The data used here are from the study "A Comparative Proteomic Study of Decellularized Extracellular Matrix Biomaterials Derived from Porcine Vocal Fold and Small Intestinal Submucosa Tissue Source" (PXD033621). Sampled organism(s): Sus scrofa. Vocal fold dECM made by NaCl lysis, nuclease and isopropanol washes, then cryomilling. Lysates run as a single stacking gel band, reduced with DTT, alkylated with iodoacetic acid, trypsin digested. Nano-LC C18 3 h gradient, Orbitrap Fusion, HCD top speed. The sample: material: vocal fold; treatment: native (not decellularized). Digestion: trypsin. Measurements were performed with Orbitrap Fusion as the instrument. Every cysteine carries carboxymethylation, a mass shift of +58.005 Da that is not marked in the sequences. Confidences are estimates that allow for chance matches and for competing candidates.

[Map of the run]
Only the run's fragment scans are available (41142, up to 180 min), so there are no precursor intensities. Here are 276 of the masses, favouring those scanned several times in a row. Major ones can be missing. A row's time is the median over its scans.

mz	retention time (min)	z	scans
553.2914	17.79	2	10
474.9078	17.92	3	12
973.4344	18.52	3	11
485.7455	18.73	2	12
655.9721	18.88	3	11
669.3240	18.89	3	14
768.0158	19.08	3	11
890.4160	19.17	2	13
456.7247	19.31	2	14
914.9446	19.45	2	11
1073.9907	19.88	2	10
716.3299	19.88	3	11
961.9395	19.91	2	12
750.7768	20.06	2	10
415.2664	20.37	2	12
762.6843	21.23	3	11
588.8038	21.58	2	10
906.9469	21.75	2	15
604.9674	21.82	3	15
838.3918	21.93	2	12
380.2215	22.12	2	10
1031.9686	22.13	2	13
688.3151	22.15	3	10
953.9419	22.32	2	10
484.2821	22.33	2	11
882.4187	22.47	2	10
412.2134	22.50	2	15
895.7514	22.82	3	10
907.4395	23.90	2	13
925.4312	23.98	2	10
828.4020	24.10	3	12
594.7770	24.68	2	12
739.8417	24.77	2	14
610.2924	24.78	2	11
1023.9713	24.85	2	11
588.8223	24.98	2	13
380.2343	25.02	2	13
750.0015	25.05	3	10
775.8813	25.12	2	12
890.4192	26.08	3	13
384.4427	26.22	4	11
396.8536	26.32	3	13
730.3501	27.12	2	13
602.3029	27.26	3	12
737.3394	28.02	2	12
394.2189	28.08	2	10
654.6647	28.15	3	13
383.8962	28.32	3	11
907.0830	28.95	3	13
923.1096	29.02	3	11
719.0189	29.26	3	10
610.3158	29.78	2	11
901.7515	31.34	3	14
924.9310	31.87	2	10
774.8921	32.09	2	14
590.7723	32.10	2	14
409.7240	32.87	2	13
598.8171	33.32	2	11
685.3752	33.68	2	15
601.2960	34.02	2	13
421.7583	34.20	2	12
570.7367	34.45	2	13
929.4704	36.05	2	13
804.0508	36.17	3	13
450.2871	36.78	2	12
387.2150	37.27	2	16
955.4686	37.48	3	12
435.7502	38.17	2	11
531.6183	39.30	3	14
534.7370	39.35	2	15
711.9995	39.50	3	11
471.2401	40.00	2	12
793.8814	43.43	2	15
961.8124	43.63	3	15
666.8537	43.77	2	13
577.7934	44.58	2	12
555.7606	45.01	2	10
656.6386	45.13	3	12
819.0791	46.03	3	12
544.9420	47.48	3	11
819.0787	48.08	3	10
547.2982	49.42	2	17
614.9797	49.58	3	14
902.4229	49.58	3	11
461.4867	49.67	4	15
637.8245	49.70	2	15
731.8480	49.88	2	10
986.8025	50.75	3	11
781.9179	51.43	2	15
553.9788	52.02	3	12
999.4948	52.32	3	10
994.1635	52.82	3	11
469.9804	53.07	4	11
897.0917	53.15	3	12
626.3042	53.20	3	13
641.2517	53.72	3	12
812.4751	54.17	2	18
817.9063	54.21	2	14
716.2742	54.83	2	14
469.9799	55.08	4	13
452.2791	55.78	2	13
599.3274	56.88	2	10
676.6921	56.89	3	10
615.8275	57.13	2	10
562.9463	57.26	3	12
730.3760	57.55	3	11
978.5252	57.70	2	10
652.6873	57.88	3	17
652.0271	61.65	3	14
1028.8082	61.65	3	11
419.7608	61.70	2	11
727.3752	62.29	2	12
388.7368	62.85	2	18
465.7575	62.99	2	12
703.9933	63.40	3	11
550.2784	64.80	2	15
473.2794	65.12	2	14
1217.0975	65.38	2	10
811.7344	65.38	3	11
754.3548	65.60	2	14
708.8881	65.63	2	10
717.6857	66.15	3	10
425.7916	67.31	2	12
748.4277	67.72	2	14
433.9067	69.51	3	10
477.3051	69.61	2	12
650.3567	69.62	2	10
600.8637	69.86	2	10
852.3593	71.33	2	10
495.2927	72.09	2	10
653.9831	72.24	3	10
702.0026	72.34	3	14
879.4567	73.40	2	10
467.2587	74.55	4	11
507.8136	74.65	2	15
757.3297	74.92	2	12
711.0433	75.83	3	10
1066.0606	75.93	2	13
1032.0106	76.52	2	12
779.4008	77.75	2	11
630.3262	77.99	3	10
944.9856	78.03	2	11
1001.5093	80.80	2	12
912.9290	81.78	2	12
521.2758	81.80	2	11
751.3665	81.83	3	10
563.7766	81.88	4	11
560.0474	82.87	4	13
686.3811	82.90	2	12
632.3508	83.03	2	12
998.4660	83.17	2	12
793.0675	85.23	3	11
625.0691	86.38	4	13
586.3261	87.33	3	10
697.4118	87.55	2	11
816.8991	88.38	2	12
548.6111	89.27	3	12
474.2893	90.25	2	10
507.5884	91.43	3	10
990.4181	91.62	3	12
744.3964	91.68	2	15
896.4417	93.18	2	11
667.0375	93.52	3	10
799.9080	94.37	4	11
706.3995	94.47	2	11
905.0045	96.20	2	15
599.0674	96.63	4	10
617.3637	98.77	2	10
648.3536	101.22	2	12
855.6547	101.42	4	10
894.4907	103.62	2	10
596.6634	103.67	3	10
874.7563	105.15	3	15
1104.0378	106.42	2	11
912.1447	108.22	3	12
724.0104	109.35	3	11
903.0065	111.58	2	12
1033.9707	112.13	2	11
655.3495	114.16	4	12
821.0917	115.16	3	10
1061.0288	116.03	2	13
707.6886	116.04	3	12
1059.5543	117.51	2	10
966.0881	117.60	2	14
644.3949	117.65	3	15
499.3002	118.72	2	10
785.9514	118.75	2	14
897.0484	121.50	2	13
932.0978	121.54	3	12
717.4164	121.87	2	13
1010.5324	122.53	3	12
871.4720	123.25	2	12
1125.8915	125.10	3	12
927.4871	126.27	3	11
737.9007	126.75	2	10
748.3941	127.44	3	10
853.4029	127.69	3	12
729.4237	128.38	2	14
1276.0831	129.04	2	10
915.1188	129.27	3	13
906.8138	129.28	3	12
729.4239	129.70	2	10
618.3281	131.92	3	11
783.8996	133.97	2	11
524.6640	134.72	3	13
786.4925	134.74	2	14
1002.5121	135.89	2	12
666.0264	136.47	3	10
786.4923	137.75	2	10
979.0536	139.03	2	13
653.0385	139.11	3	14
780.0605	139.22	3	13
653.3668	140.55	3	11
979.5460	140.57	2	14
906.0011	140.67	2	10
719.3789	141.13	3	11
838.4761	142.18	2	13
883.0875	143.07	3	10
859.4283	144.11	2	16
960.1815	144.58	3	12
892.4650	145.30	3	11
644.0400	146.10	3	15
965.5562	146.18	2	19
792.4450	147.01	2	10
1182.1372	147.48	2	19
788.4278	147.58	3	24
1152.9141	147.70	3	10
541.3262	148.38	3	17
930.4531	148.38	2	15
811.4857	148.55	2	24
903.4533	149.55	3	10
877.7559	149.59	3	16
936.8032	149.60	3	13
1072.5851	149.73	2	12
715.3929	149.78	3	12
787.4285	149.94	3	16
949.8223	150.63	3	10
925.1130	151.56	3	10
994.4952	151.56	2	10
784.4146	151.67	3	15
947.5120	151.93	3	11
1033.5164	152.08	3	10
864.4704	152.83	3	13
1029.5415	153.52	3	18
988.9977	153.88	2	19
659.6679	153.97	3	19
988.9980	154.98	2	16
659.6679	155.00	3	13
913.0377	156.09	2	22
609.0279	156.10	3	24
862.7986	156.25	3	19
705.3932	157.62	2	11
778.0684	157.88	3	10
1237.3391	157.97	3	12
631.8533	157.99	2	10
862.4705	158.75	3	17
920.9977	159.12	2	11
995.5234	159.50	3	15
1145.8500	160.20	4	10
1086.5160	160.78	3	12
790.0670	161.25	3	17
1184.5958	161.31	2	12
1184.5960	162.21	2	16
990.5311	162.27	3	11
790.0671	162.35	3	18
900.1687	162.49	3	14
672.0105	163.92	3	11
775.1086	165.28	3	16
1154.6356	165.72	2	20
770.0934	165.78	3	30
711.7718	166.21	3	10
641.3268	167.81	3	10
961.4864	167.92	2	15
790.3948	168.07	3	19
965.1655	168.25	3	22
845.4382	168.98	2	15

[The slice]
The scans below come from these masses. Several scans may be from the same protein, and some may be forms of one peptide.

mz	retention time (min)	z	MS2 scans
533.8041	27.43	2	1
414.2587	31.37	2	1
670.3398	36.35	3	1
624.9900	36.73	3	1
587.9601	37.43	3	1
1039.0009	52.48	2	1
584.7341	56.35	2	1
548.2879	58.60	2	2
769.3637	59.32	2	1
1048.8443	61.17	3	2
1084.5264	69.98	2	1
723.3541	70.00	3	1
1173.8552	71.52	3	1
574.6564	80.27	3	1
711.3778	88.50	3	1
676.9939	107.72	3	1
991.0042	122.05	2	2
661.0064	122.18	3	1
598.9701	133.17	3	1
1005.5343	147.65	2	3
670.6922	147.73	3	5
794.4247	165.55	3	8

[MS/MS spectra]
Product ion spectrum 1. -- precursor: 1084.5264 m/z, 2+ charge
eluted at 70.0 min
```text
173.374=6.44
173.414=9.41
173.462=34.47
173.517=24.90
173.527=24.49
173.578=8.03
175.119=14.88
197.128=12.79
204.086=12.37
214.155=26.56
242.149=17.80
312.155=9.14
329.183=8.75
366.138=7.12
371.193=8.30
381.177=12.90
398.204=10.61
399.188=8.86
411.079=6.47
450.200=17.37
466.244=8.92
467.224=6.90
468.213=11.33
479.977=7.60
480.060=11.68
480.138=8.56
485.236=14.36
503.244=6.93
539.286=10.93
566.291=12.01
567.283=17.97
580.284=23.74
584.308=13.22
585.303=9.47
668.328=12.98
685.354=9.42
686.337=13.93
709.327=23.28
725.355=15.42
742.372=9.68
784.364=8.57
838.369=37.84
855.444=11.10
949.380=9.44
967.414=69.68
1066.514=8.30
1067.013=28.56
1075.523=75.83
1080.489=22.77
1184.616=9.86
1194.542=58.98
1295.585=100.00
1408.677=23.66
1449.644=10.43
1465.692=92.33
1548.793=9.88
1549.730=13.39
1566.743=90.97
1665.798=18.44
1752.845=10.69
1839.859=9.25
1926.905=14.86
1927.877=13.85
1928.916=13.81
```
First choice: QLSSSVTGLTNIEEENYQR
How sure: confident
Peak identities:
1295.585: y10
1465.692: y12
1566.743: y13
1075.523: p-H2O²⁺
967.414: y7
1194.542: y9
838.369: y6
214.155: a2
580.284: y4
1408.677: y11
709.327: y5
1080.489: y8
1665.798: y14
242.149: b2
175.119: y1
1926.905: y17
485.236: b5-H2O
686.337: b7-NH3
1549.730: y13-NH3
584.308: b6-H2O
1752.845: y15
398.204: b4-H2O
1184.616: b12-NH3
742.372: b8-H2O
685.354: b7-H2O
1839.859: y16
312.155: b3-NH3
466.244: y3
399.188: b4-NH3
329.183: b3
503.244: b5

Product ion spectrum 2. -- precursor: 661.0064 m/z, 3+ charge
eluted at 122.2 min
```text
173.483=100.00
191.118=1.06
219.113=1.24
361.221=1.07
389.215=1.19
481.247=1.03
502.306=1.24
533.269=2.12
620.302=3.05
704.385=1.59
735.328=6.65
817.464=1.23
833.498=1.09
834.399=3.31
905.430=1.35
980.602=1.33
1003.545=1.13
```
First choice: FALGIFAINEAVDSGDVSR
How sure: confident
Peak identities:
735.328: y7
834.399: y8
620.302: y6
533.269: y5
905.430: y9
219.113: b2
502.306: b5
389.215: b4
833.498: b8
361.221: y3
191.118: a2

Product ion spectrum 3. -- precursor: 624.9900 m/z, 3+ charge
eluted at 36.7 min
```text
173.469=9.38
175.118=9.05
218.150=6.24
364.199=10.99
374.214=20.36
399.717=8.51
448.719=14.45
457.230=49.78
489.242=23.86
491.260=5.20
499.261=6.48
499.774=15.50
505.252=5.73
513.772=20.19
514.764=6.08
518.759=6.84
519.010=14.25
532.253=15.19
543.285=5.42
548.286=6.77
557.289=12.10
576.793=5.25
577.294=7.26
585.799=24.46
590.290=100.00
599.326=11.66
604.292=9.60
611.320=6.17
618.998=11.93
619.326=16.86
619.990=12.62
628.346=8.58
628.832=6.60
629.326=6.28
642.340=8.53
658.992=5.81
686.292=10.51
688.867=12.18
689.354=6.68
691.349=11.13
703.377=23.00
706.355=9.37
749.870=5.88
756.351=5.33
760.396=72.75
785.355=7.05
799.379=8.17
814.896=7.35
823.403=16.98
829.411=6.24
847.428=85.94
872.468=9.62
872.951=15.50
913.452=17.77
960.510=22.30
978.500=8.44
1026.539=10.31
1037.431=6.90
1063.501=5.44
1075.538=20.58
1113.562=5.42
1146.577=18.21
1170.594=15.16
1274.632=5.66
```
First choice: KVFSHQADLSGITDQAR
How sure: confident
Peak identities:
590.290: y5
847.428: y8
760.396: y7
457.230: b8²⁺
585.799: b11²⁺
489.242: y4
703.377: y6
960.510: y9
1075.538: y10
374.214: y3
513.772: b9²⁺
1146.577: y11
913.452: b8
823.403: y15²⁺
1170.594: b11
448.719: b8-NH3²⁺
557.289: b10²⁺
599.326: b5
364.199: b6²⁺
1026.539: b9
706.355: y13²⁺
175.118: y1
642.340: b12²⁺
399.717: b7²⁺
814.896: y15-NH3²⁺
577.294: b11-H2O²⁺ M+1
548.286: b10-H2O²⁺
829.411: y8-H2O
749.870: y14²⁺
1274.632: y12
1113.562: b10
576.793: b11-H2O²⁺

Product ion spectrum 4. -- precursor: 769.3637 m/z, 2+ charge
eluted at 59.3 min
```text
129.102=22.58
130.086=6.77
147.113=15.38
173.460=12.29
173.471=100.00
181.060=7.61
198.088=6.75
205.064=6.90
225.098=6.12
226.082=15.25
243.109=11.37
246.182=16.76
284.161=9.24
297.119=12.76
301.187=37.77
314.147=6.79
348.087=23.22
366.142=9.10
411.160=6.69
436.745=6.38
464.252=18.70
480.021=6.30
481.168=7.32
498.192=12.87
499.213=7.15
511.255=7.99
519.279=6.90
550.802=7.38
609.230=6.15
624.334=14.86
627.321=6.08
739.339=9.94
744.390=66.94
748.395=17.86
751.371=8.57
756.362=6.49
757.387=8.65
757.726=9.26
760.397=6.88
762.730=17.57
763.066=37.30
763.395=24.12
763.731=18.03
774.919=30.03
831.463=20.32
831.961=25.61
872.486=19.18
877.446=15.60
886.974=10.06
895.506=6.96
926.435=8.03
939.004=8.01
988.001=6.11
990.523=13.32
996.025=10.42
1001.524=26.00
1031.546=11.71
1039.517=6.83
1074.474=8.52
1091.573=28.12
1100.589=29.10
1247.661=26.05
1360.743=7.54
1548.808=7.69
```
First choice: CADVTLEGQVYPGK
How sure: confident
Peak identities:
301.187: y3
1091.573: y10
348.087: b3
129.102: y1-H2O
464.252: y4
748.395: y7
877.446: y8
147.113: y1
990.523: y9
284.161: y3-NH3
1074.474: b10
205.064: a2
130.086: y1-NH3
Probably mixed in: QNANSQLSTLFVEKPQSGEVK/3 at m/z 768.73, with b2 243.109, y2 246.182, b3 314.147, y5 519.279, y7 744.390, b7 756.362, y8 872.486, y9 1001.524, y10 1100.589, y11 1247.661, y12 1360.743

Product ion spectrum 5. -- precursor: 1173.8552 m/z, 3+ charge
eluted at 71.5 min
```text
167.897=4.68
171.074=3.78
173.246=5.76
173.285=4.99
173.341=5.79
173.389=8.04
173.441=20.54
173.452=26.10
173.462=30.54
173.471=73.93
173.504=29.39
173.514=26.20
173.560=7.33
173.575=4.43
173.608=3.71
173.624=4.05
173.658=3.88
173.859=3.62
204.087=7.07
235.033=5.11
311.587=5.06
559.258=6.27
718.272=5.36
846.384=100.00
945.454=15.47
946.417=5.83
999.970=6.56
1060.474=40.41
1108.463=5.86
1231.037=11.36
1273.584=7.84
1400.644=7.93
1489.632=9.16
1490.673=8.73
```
First choice: AVSDWIDEQEKVNSDNAESENVDVPQEDETK
How sure: possible
Peak identities:
846.384: y7
1060.474: y9
945.454: y8
1400.644: b12
1273.584: y11
559.258: b5

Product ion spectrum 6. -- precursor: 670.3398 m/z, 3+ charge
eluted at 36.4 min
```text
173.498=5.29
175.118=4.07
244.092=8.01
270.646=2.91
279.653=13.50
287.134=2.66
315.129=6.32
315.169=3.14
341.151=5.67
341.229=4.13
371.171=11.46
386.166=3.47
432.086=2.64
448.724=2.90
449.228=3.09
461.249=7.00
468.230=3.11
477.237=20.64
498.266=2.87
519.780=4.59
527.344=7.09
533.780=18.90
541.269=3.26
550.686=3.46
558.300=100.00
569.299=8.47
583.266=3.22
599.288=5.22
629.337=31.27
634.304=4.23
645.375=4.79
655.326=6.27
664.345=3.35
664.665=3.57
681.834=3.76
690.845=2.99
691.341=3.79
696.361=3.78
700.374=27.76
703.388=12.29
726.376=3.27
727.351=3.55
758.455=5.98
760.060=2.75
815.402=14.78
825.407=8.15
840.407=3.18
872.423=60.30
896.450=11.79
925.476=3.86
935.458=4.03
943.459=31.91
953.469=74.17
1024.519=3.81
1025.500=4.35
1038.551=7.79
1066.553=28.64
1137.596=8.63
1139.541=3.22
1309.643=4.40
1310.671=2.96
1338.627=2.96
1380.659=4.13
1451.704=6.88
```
First choice: ALRPEEEAGIAGDAAPGTAGR
How sure: confident
Peak identities:
558.300: y6
953.469: b9
872.423: y10
943.459: y11
629.337: y7
1066.553: b10
700.374: y8
477.237: b9²⁺
533.780: b10²⁺
815.402: y9
279.653: y6²⁺
896.450: b8
1137.596: b11
569.299: b11²⁺
825.407: b7
244.092: internal AGD
1038.551: a10
461.249: y5
1451.704: b15
315.129: internal AGDA
655.326: b13²⁺
519.780: y12-H2O²⁺
1309.643: b13
1380.659: b14
341.229: b3
175.118: y1
935.458: b9-H2O
925.476: a9
691.341: b14²⁺ M+1
696.361: b6
681.834: b14-H2O²⁺
664.665: p-NH3³⁺
664.345: p-H2O³⁺
541.269: y6-NH3
315.169: y7²⁺
468.230: b9-H2O²⁺
449.228: b8²⁺ M+1
690.845: b14²⁺
270.646: y6-H2O²⁺
448.724: b8²⁺
287.134: internal GTAG

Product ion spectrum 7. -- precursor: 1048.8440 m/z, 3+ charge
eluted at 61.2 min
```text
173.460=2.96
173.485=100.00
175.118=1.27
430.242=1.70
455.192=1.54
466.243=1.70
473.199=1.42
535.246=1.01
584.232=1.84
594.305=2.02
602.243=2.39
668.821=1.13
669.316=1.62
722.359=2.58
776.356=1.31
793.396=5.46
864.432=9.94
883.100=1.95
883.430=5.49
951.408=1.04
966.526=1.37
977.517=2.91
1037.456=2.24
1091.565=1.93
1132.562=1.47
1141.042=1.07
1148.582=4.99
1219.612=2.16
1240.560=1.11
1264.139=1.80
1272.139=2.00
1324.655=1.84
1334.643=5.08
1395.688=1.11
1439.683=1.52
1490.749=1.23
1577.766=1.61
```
First choice: ESGQAEPLQKEELQSGVDAGNIAAQQYQR
How sure: confident
Peak identities:
864.432: y7
793.396: y6
1334.643: y12
1148.582: y10
977.517: y8
722.359: y5
602.243: b6
1219.612: y11
594.305: y4
1272.139: y23²⁺
1091.565: y9
584.232: b6-H2O
466.243: y3
1577.766: y15
455.192: b5-H2O
1439.683: b13
473.199: b5
776.356: y6-NH3
175.118: y1
1490.749: y14
1141.042: b22²⁺

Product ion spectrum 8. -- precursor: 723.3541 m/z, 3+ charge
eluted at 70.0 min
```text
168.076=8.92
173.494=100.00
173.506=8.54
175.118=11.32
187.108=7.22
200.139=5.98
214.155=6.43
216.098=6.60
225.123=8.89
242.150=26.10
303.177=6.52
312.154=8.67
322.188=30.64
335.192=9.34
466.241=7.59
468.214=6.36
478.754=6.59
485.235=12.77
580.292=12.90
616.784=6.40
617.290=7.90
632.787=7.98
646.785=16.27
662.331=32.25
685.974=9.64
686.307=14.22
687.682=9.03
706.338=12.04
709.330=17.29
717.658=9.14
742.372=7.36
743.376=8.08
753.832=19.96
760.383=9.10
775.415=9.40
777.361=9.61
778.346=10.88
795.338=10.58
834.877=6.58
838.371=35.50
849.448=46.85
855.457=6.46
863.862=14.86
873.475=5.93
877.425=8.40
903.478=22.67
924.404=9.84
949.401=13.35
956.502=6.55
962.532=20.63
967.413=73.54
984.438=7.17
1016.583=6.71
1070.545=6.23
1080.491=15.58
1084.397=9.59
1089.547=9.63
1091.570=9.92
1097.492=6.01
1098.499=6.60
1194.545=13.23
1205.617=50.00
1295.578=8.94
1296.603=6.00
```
The same neutral mass as scan 1, at another charge and at about the same time. Shared peaks include scan 1's y3, y4, y5, y6, y7, y8, y9 and y10.
First choice: QLSSSVTGLTNIEEENYQR
How sure: confident
Peak identities:
967.413: y7
838.371: y6
242.150: b2
709.330: y5
1080.491: y8
949.401: y7-H2O
1194.545: y9
580.292: y4
485.235: b5-H2O
175.118: y1
760.383: b8
1295.578: y10
225.123: b2-NH3
312.154: b3-NH3
466.241: y3
742.372: b8-H2O
956.502: b10-H2O
303.177: y2
855.457: b9-H2O
214.155: a2
1070.545: b11-H2O
873.475: b9

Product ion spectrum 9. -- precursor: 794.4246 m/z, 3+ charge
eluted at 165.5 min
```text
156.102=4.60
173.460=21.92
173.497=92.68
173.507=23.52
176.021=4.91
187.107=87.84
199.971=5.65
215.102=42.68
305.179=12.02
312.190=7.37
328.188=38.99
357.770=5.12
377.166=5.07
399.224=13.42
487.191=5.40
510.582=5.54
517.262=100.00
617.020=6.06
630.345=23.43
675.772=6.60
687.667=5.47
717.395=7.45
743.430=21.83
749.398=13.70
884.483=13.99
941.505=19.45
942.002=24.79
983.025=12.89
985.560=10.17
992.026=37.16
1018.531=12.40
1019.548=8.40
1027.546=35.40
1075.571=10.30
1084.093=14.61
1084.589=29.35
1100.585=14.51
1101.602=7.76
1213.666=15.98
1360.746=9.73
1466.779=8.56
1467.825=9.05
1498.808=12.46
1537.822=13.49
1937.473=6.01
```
First choice: unassigned

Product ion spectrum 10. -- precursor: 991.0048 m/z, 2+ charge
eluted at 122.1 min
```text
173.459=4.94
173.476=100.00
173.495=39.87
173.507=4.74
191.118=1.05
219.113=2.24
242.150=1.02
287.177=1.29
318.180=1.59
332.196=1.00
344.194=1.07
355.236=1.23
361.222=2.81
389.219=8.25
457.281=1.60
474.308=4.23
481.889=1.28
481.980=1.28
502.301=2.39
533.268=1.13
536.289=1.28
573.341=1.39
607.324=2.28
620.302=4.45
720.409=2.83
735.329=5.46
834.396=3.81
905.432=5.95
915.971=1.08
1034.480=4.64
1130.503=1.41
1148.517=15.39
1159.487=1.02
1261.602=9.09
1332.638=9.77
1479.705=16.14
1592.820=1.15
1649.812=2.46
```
Same neutral mass as scan 2, at another charge and at about the same time. Recurring here: scan 2's b4, b5, y3, y5, y6, y7, y8 and y9.
First choice: FALGIFAINEAVDSGDVSR
How sure: confident
Peak identities:
1479.705: y14
1148.517: y11
1332.638: y13
1261.602: y12
389.219: b4
905.432: y9
735.329: y7
1034.480: y10
620.302: y6
474.308: a5
834.396: y8
720.409: b7
361.222: y3
1649.812: y16
502.301: b5
219.113: b2
318.180: internal GIF
1130.503: y11-H2O
355.236: internal ALGI
533.268: y5
344.194: y3-NH3
191.118: a2
242.150: internal ALG
332.196: b3

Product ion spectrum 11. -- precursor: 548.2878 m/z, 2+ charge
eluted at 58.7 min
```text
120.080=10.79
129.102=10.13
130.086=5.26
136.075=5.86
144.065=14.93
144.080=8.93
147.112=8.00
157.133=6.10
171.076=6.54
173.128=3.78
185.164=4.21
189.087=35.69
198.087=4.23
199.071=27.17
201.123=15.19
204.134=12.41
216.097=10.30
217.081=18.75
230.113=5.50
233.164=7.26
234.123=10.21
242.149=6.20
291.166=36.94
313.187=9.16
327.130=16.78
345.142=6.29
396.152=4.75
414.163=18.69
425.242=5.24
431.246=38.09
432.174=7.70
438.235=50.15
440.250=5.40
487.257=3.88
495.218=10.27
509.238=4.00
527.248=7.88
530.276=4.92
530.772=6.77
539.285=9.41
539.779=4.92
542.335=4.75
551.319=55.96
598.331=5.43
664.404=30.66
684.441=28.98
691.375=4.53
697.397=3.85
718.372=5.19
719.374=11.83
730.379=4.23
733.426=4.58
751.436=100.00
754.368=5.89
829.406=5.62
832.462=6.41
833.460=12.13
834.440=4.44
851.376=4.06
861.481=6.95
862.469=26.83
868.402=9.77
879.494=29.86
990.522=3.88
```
First choice: DTQSIIFSGK
How sure: possible
Alternative assignments: DTQSILFSGK - possible
Mass alone cannot separate the I and L versions.
Peak identities under the best match:
751.436: y7
551.319: y5
438.235: y4
431.246: y8-H2O²⁺
291.166: y3
189.087: a2
664.404: y6
879.494: y8
199.071: b2-H2O
862.469: y8-NH3
217.081: b2
414.163: b4-H2O
327.130: b3-H2O
201.123: internal SI
204.134: y2
120.080: imm. F
216.097: internal QS
129.102: y1-H2O
539.285: p-H2O²⁺
147.112: y1
527.248: b5-H2O
432.174: b4
861.481: y8-H2O
345.142: b3
230.113: internal TQ
440.250: y8²⁺
130.086: y1-NH3
539.779: p-NH3²⁺
733.426: y7-H2O
198.087: internal QS-H2O
173.128: internal SI-CO

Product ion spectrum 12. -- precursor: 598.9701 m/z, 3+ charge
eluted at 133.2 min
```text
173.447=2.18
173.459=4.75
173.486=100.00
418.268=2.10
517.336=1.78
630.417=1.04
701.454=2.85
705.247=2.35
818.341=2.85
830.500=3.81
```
First choice: DDKCANLFEALVGTLK
How sure: probable
Peak identities:
830.500: y8
701.454: y7
818.341: b7
705.247: b6
418.268: y4
517.336: y5
630.417: y6

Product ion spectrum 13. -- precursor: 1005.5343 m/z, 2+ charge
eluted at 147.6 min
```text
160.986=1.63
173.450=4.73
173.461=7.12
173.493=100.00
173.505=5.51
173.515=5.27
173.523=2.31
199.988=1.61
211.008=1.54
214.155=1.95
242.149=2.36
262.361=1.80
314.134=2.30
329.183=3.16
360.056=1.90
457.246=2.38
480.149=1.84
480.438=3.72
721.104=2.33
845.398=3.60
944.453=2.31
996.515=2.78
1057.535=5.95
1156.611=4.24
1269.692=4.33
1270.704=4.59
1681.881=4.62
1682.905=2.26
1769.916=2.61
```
First choice: QLSPDTVLVLVNCIYFK
How sure: confident
Peak identities:
1057.535: y8
1681.881: y14
1270.704: y10 M+1
1269.692: y10
1156.611: y9
845.398: y6
329.183: b3
996.515: p-H2O²⁺
457.246: y3
242.149: b2
944.453: y7
214.155: a2

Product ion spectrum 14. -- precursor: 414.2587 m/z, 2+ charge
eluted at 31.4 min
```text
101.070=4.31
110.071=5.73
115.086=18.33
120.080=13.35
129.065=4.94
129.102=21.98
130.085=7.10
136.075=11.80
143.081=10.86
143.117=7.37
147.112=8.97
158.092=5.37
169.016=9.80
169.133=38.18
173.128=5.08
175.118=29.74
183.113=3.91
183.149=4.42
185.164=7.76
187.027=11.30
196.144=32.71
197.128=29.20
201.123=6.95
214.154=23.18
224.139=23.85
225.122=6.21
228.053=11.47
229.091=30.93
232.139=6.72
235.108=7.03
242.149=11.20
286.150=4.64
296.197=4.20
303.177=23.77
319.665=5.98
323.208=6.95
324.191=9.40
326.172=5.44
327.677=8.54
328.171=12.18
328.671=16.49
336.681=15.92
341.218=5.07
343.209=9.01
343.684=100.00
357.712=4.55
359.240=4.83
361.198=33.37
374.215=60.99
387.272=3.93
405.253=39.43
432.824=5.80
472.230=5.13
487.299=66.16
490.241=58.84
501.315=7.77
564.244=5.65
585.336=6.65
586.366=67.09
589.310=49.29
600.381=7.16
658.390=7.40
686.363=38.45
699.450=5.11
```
First choice: QLVLAAGR
How sure: confident
Peak identities:
586.366: y6
487.299: y5
374.215: y4
405.253: p-H2O²⁺
175.118: y1
224.139: b2-H2O
303.177: y3
214.154: a2
242.149: b2
324.191: b3-NH3
323.208: b3-H2O
232.139: y2
225.122: b2-NH3
158.092: y1-NH3
699.450: y7
341.218: b3
286.150: y3-NH3
101.070: a1

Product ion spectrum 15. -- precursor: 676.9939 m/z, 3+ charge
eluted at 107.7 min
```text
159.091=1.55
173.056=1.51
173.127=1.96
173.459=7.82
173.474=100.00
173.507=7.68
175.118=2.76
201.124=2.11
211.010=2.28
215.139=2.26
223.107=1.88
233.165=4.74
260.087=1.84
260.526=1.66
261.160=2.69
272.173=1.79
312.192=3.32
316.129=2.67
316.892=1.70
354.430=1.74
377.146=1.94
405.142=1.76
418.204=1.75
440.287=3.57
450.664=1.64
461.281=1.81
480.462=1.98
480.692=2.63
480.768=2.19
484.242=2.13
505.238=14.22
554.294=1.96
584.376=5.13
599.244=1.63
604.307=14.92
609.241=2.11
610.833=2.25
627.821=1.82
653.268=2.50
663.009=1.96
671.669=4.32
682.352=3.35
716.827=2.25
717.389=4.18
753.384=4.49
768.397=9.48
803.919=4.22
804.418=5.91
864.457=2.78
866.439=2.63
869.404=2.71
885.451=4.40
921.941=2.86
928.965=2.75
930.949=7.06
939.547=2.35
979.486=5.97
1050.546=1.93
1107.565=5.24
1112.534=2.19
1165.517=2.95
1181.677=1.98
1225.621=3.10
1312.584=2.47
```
First choice: DGSYAWEIKDFLVSQDR
How sure: confident
Peak identities:
604.307: y5
505.238: y4
768.397: y12²⁺
979.486: y8
804.418: y13²⁺ M+1
885.451: y14²⁺
803.919: y13²⁺
717.389: y6
1165.517: b10
864.457: y7
175.118: y1
928.965: y15²⁺
1312.584: b11
610.833: y10²⁺
554.294: y9²⁺
260.087: b3
405.142: b4-H2O
418.204: y3
159.091: imm. W
173.056: b2

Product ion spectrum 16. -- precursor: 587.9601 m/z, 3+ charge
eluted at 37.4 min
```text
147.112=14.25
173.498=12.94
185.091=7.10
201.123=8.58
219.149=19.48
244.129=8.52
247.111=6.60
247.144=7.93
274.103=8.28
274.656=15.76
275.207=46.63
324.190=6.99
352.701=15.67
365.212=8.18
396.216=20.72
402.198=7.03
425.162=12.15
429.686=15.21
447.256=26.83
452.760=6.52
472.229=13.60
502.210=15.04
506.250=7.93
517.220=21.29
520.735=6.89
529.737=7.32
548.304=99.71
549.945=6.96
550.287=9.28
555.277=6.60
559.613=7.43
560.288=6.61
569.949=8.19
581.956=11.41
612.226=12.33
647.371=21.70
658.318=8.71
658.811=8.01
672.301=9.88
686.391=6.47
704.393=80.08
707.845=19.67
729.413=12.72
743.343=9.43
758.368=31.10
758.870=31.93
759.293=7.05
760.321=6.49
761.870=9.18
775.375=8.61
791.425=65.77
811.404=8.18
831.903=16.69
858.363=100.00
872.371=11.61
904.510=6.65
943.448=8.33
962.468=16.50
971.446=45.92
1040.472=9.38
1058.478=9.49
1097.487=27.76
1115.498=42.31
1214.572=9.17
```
First choice: not identified

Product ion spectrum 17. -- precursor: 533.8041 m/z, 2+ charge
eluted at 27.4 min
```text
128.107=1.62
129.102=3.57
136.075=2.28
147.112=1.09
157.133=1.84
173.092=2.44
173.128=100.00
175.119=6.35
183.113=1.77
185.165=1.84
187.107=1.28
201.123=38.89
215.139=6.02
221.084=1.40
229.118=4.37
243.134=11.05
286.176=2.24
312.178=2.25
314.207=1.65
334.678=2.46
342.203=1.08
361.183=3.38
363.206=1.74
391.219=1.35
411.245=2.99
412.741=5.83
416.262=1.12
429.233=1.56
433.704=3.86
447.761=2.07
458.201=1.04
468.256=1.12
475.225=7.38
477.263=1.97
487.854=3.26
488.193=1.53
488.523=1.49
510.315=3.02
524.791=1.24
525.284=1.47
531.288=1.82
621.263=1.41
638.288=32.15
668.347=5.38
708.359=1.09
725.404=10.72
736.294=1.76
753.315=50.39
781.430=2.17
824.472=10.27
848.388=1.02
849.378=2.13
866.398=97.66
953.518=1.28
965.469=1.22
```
First choice: LEVSQVVHR
How sure: confident
Peak identities:
243.134: b2
725.404: y6
824.472: y7
175.119: y1
215.139: a2
412.741: y7²⁺
510.315: y4
411.245: y3
312.178: y2
477.263: y8²⁺
363.206: y6²⁺
314.207: a3
429.233: b4
525.284: p-NH3²⁺
953.518: y8
468.256: y8-H2O²⁺
342.203: b3
Probably mixed in: TVIDYNGER/2 at m/z 533.76, with b2 201.123, y3 361.183, y4 475.225, y5 638.288, y6 753.315, y7 866.398, y8 965.469

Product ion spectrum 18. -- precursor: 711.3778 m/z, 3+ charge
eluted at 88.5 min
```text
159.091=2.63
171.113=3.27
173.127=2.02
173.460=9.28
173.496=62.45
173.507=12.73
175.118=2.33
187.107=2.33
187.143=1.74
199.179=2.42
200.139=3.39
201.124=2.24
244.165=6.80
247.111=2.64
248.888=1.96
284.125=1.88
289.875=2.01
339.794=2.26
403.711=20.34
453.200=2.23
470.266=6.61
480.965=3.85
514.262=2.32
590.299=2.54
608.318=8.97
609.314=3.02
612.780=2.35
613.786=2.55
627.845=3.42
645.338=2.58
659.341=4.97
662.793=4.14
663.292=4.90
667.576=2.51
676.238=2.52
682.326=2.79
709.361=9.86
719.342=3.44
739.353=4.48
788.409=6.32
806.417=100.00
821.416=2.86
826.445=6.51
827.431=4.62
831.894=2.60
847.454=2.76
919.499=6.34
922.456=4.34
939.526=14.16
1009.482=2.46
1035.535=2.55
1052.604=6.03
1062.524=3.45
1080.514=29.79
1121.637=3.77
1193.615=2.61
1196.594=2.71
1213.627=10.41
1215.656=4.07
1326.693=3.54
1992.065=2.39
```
First choice: VKQENLNLICIPTSFQAR
How sure: probable
Peak identities:
806.417: y7
1080.514: y9
403.711: y7²⁺
939.526: b8
1213.627: b10
709.361: y6
608.318: y5
470.266: b8²⁺
826.445: b7
919.499: y8
788.409: y7-H2O
1052.604: b9
1326.693: b11
1196.594: b10-NH3
645.338: y11-NH3²⁺
590.299: y5-H2O
175.118: y1

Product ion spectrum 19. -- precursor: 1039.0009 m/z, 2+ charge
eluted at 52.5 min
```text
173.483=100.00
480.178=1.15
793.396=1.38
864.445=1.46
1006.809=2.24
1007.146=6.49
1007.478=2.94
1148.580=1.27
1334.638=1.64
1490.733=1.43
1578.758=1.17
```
Against scan 7, the neutral mass is about 1067.52 Da lighter. The peaks in common include that scan's y6, y10, y12 and y14.
First choice: EELQSGVDAGNIAAQQYQR
How sure: probable
Peak identities:
1334.638: y12
1490.733: y14
793.396: y6
1148.580: y10

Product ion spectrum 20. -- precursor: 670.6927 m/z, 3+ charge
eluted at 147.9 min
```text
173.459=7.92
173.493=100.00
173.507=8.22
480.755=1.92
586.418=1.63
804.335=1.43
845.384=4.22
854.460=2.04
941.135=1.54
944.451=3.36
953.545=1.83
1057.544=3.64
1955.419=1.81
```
The same neutral mass as scan 13, in a different charge state and at about the same time. The peaks in common include scan 13's y6, y7 and y8.
First choice: QLSPDTVLVLVNCIYFK
How sure: probable
Peak identities:
845.384: y6
1057.544: y8
944.451: y7
854.460: b8

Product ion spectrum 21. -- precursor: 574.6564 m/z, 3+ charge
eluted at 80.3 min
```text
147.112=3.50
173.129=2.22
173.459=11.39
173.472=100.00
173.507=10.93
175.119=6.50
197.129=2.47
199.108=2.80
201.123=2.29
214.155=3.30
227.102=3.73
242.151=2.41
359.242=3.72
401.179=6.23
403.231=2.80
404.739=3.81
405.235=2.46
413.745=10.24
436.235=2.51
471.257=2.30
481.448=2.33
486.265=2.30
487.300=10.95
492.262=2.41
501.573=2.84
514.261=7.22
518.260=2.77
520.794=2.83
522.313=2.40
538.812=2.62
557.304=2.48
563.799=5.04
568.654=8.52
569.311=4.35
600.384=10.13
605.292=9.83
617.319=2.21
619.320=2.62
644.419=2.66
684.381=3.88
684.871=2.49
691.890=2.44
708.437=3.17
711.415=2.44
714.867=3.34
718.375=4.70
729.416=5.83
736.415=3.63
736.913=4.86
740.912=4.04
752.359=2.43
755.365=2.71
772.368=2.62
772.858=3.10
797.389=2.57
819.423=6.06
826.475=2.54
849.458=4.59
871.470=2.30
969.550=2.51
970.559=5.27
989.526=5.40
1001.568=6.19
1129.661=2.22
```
First choice: QLILQHGLTLSDLDR
How sure: confident
Peak identities:
605.292: y5
568.654: p-H2O³⁺
175.119: y1
819.423: y7
989.526: y9
563.799: y10²⁺
718.375: y6
740.912: y13²⁺
214.155: a2
403.231: y3
518.260: y4
619.320: y11-NH3²⁺
242.151: b2
486.265: y9-H2O²⁺
Probably mixed in: KFGVVLDEIKPSSAPELQAIR/4 at m/z 575.08, with y3 359.242, y4 487.300, y5 600.384, b6 644.419, y7 826.475, b9 1001.568, b10 1129.661

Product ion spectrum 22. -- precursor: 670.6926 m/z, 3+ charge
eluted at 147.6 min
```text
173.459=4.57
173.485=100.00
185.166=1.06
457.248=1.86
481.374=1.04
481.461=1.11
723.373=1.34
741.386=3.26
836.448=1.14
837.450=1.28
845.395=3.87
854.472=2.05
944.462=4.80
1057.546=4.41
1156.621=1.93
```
Same precursor as scan 20 and at about the same time. Recurring here: scan 20's b8, y6, y7 and y8.
First choice: QLSPDTVLVLVNCIYFK
How sure: probable
Peak identities:
944.462: y7
1057.546: y8
845.395: y6
741.386: b7
854.472: b8
1156.621: y9
457.248: y3
723.373: b7-H2O
837.450: b8-NH3

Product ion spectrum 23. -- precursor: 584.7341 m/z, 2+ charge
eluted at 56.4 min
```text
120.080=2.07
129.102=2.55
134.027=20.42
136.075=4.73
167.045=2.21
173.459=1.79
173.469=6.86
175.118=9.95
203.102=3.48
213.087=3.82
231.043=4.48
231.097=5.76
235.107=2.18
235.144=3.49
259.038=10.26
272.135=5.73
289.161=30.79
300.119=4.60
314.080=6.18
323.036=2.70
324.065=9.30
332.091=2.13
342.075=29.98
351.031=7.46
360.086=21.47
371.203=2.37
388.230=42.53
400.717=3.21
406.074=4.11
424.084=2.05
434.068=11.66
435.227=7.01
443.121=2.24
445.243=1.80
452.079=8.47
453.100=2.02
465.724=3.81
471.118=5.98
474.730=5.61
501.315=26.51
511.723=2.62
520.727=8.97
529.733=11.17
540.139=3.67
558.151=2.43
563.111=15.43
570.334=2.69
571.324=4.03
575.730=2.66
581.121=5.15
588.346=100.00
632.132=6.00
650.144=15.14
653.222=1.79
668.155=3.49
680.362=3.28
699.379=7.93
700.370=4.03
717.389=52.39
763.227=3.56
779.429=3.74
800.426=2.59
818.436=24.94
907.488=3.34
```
First choice: CCTKPESER
How sure: probable
Peak identities:
134.027: a1
175.118: y1
406.074: b3-H2O
323.036: b2
575.730: p-H2O²⁺
424.084: b3

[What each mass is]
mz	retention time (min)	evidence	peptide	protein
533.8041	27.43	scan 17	LEVSQVVHR	Serpin domain-containing protein (A0A8D0S8K0)
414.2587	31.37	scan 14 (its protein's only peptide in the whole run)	QLVLAAGR	Serpin A3-6 (A0A4X1SGU6) (rests on one peptide)
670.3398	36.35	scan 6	ALRPEEEAGIAGDAAPGTAGR	NADH dehydrogenase ubiquinone flavoprotein 3, mitochondrial isoform X1 (A0A480JTE4)
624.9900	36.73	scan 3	KVFSHQADLSGITDQAR	Serpin domain-containing protein (A0A8D0S8K0)
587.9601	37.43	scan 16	unlabelled	-
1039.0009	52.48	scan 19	EELQSGVDAGNIAAQQYQR	ZNF774
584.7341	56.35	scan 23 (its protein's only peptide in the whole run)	CCTKPESER	ALB of Bos taurus, a contaminant (rests on one peptide)
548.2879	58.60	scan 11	DTQSIIFSGK (I or L uncertain)	Serpin domain-containing protein (A0A8D0S8K0)
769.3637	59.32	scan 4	CADVTLEGQVYPGK	MESD
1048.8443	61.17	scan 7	ESGQAEPLQKEELQSGVDAGNIAAQQYQR	ZNF774
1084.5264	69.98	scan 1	QLSSSVTGLTNIEEENYQR	ZNF774
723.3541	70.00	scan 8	QLSSSVTGLTNIEEENYQR	ZNF774
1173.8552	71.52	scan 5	AVSDWIDEQEKVNSDNAESENVDVPQEDETK (uncertain)	ILF3, if the peptide is right
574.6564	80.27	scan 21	QLILQHGLTLSDLDR	RPIA
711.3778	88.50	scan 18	VKQENLNLICIPTSFQAR	RPIA
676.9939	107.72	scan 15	DGSYAWEIKDFLVSQDR	MESD
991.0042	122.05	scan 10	FALGIFAINEAVDSGDVSR	ZNF774
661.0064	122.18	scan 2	FALGIFAINEAVDSGDVSR	ZNF774
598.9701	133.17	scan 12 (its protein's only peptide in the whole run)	DDKCANLFEALVGTLK	ABRACL (rests on one peptide)
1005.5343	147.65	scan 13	QLSPDTVLVLVNCIYFK	Serpin domain-containing protein (A0A8D0S8K0)
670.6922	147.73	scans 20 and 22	QLSPDTVLVLVNCIYFK	Serpin domain-containing protein (A0A8D0S8K0)
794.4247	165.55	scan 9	unlabelled	-

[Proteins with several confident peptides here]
- Scans 1, 2, 7, 8, 10 and 19: 4 peptides of Ras GTPase-activating-like protein IQGAP1 (ZNF774, A0A8D1QUC7). These scans cover residues 411-439, 530-548 and 675-693 of its 1709 residues.
- Scans 3, 11, 13, 17, 20 and 22: 4 peptides of Serpin domain-containing protein (A0A8D0S8K0). These scans cover residues 250-266, 386-411 and 455-464 of its 471 residues.
- Scans 4 and 15: 2 peptides of LRP chaperone MESD (MESD, A0A4X1UQU5). These scans cover residues 161-191 of its 232 residues.
- Scans 18 and 21: 2 peptides of Ribose-5-phosphate isomerase (RPIA, A2TLM1). These scans cover residues 115-147 of its 306 residues.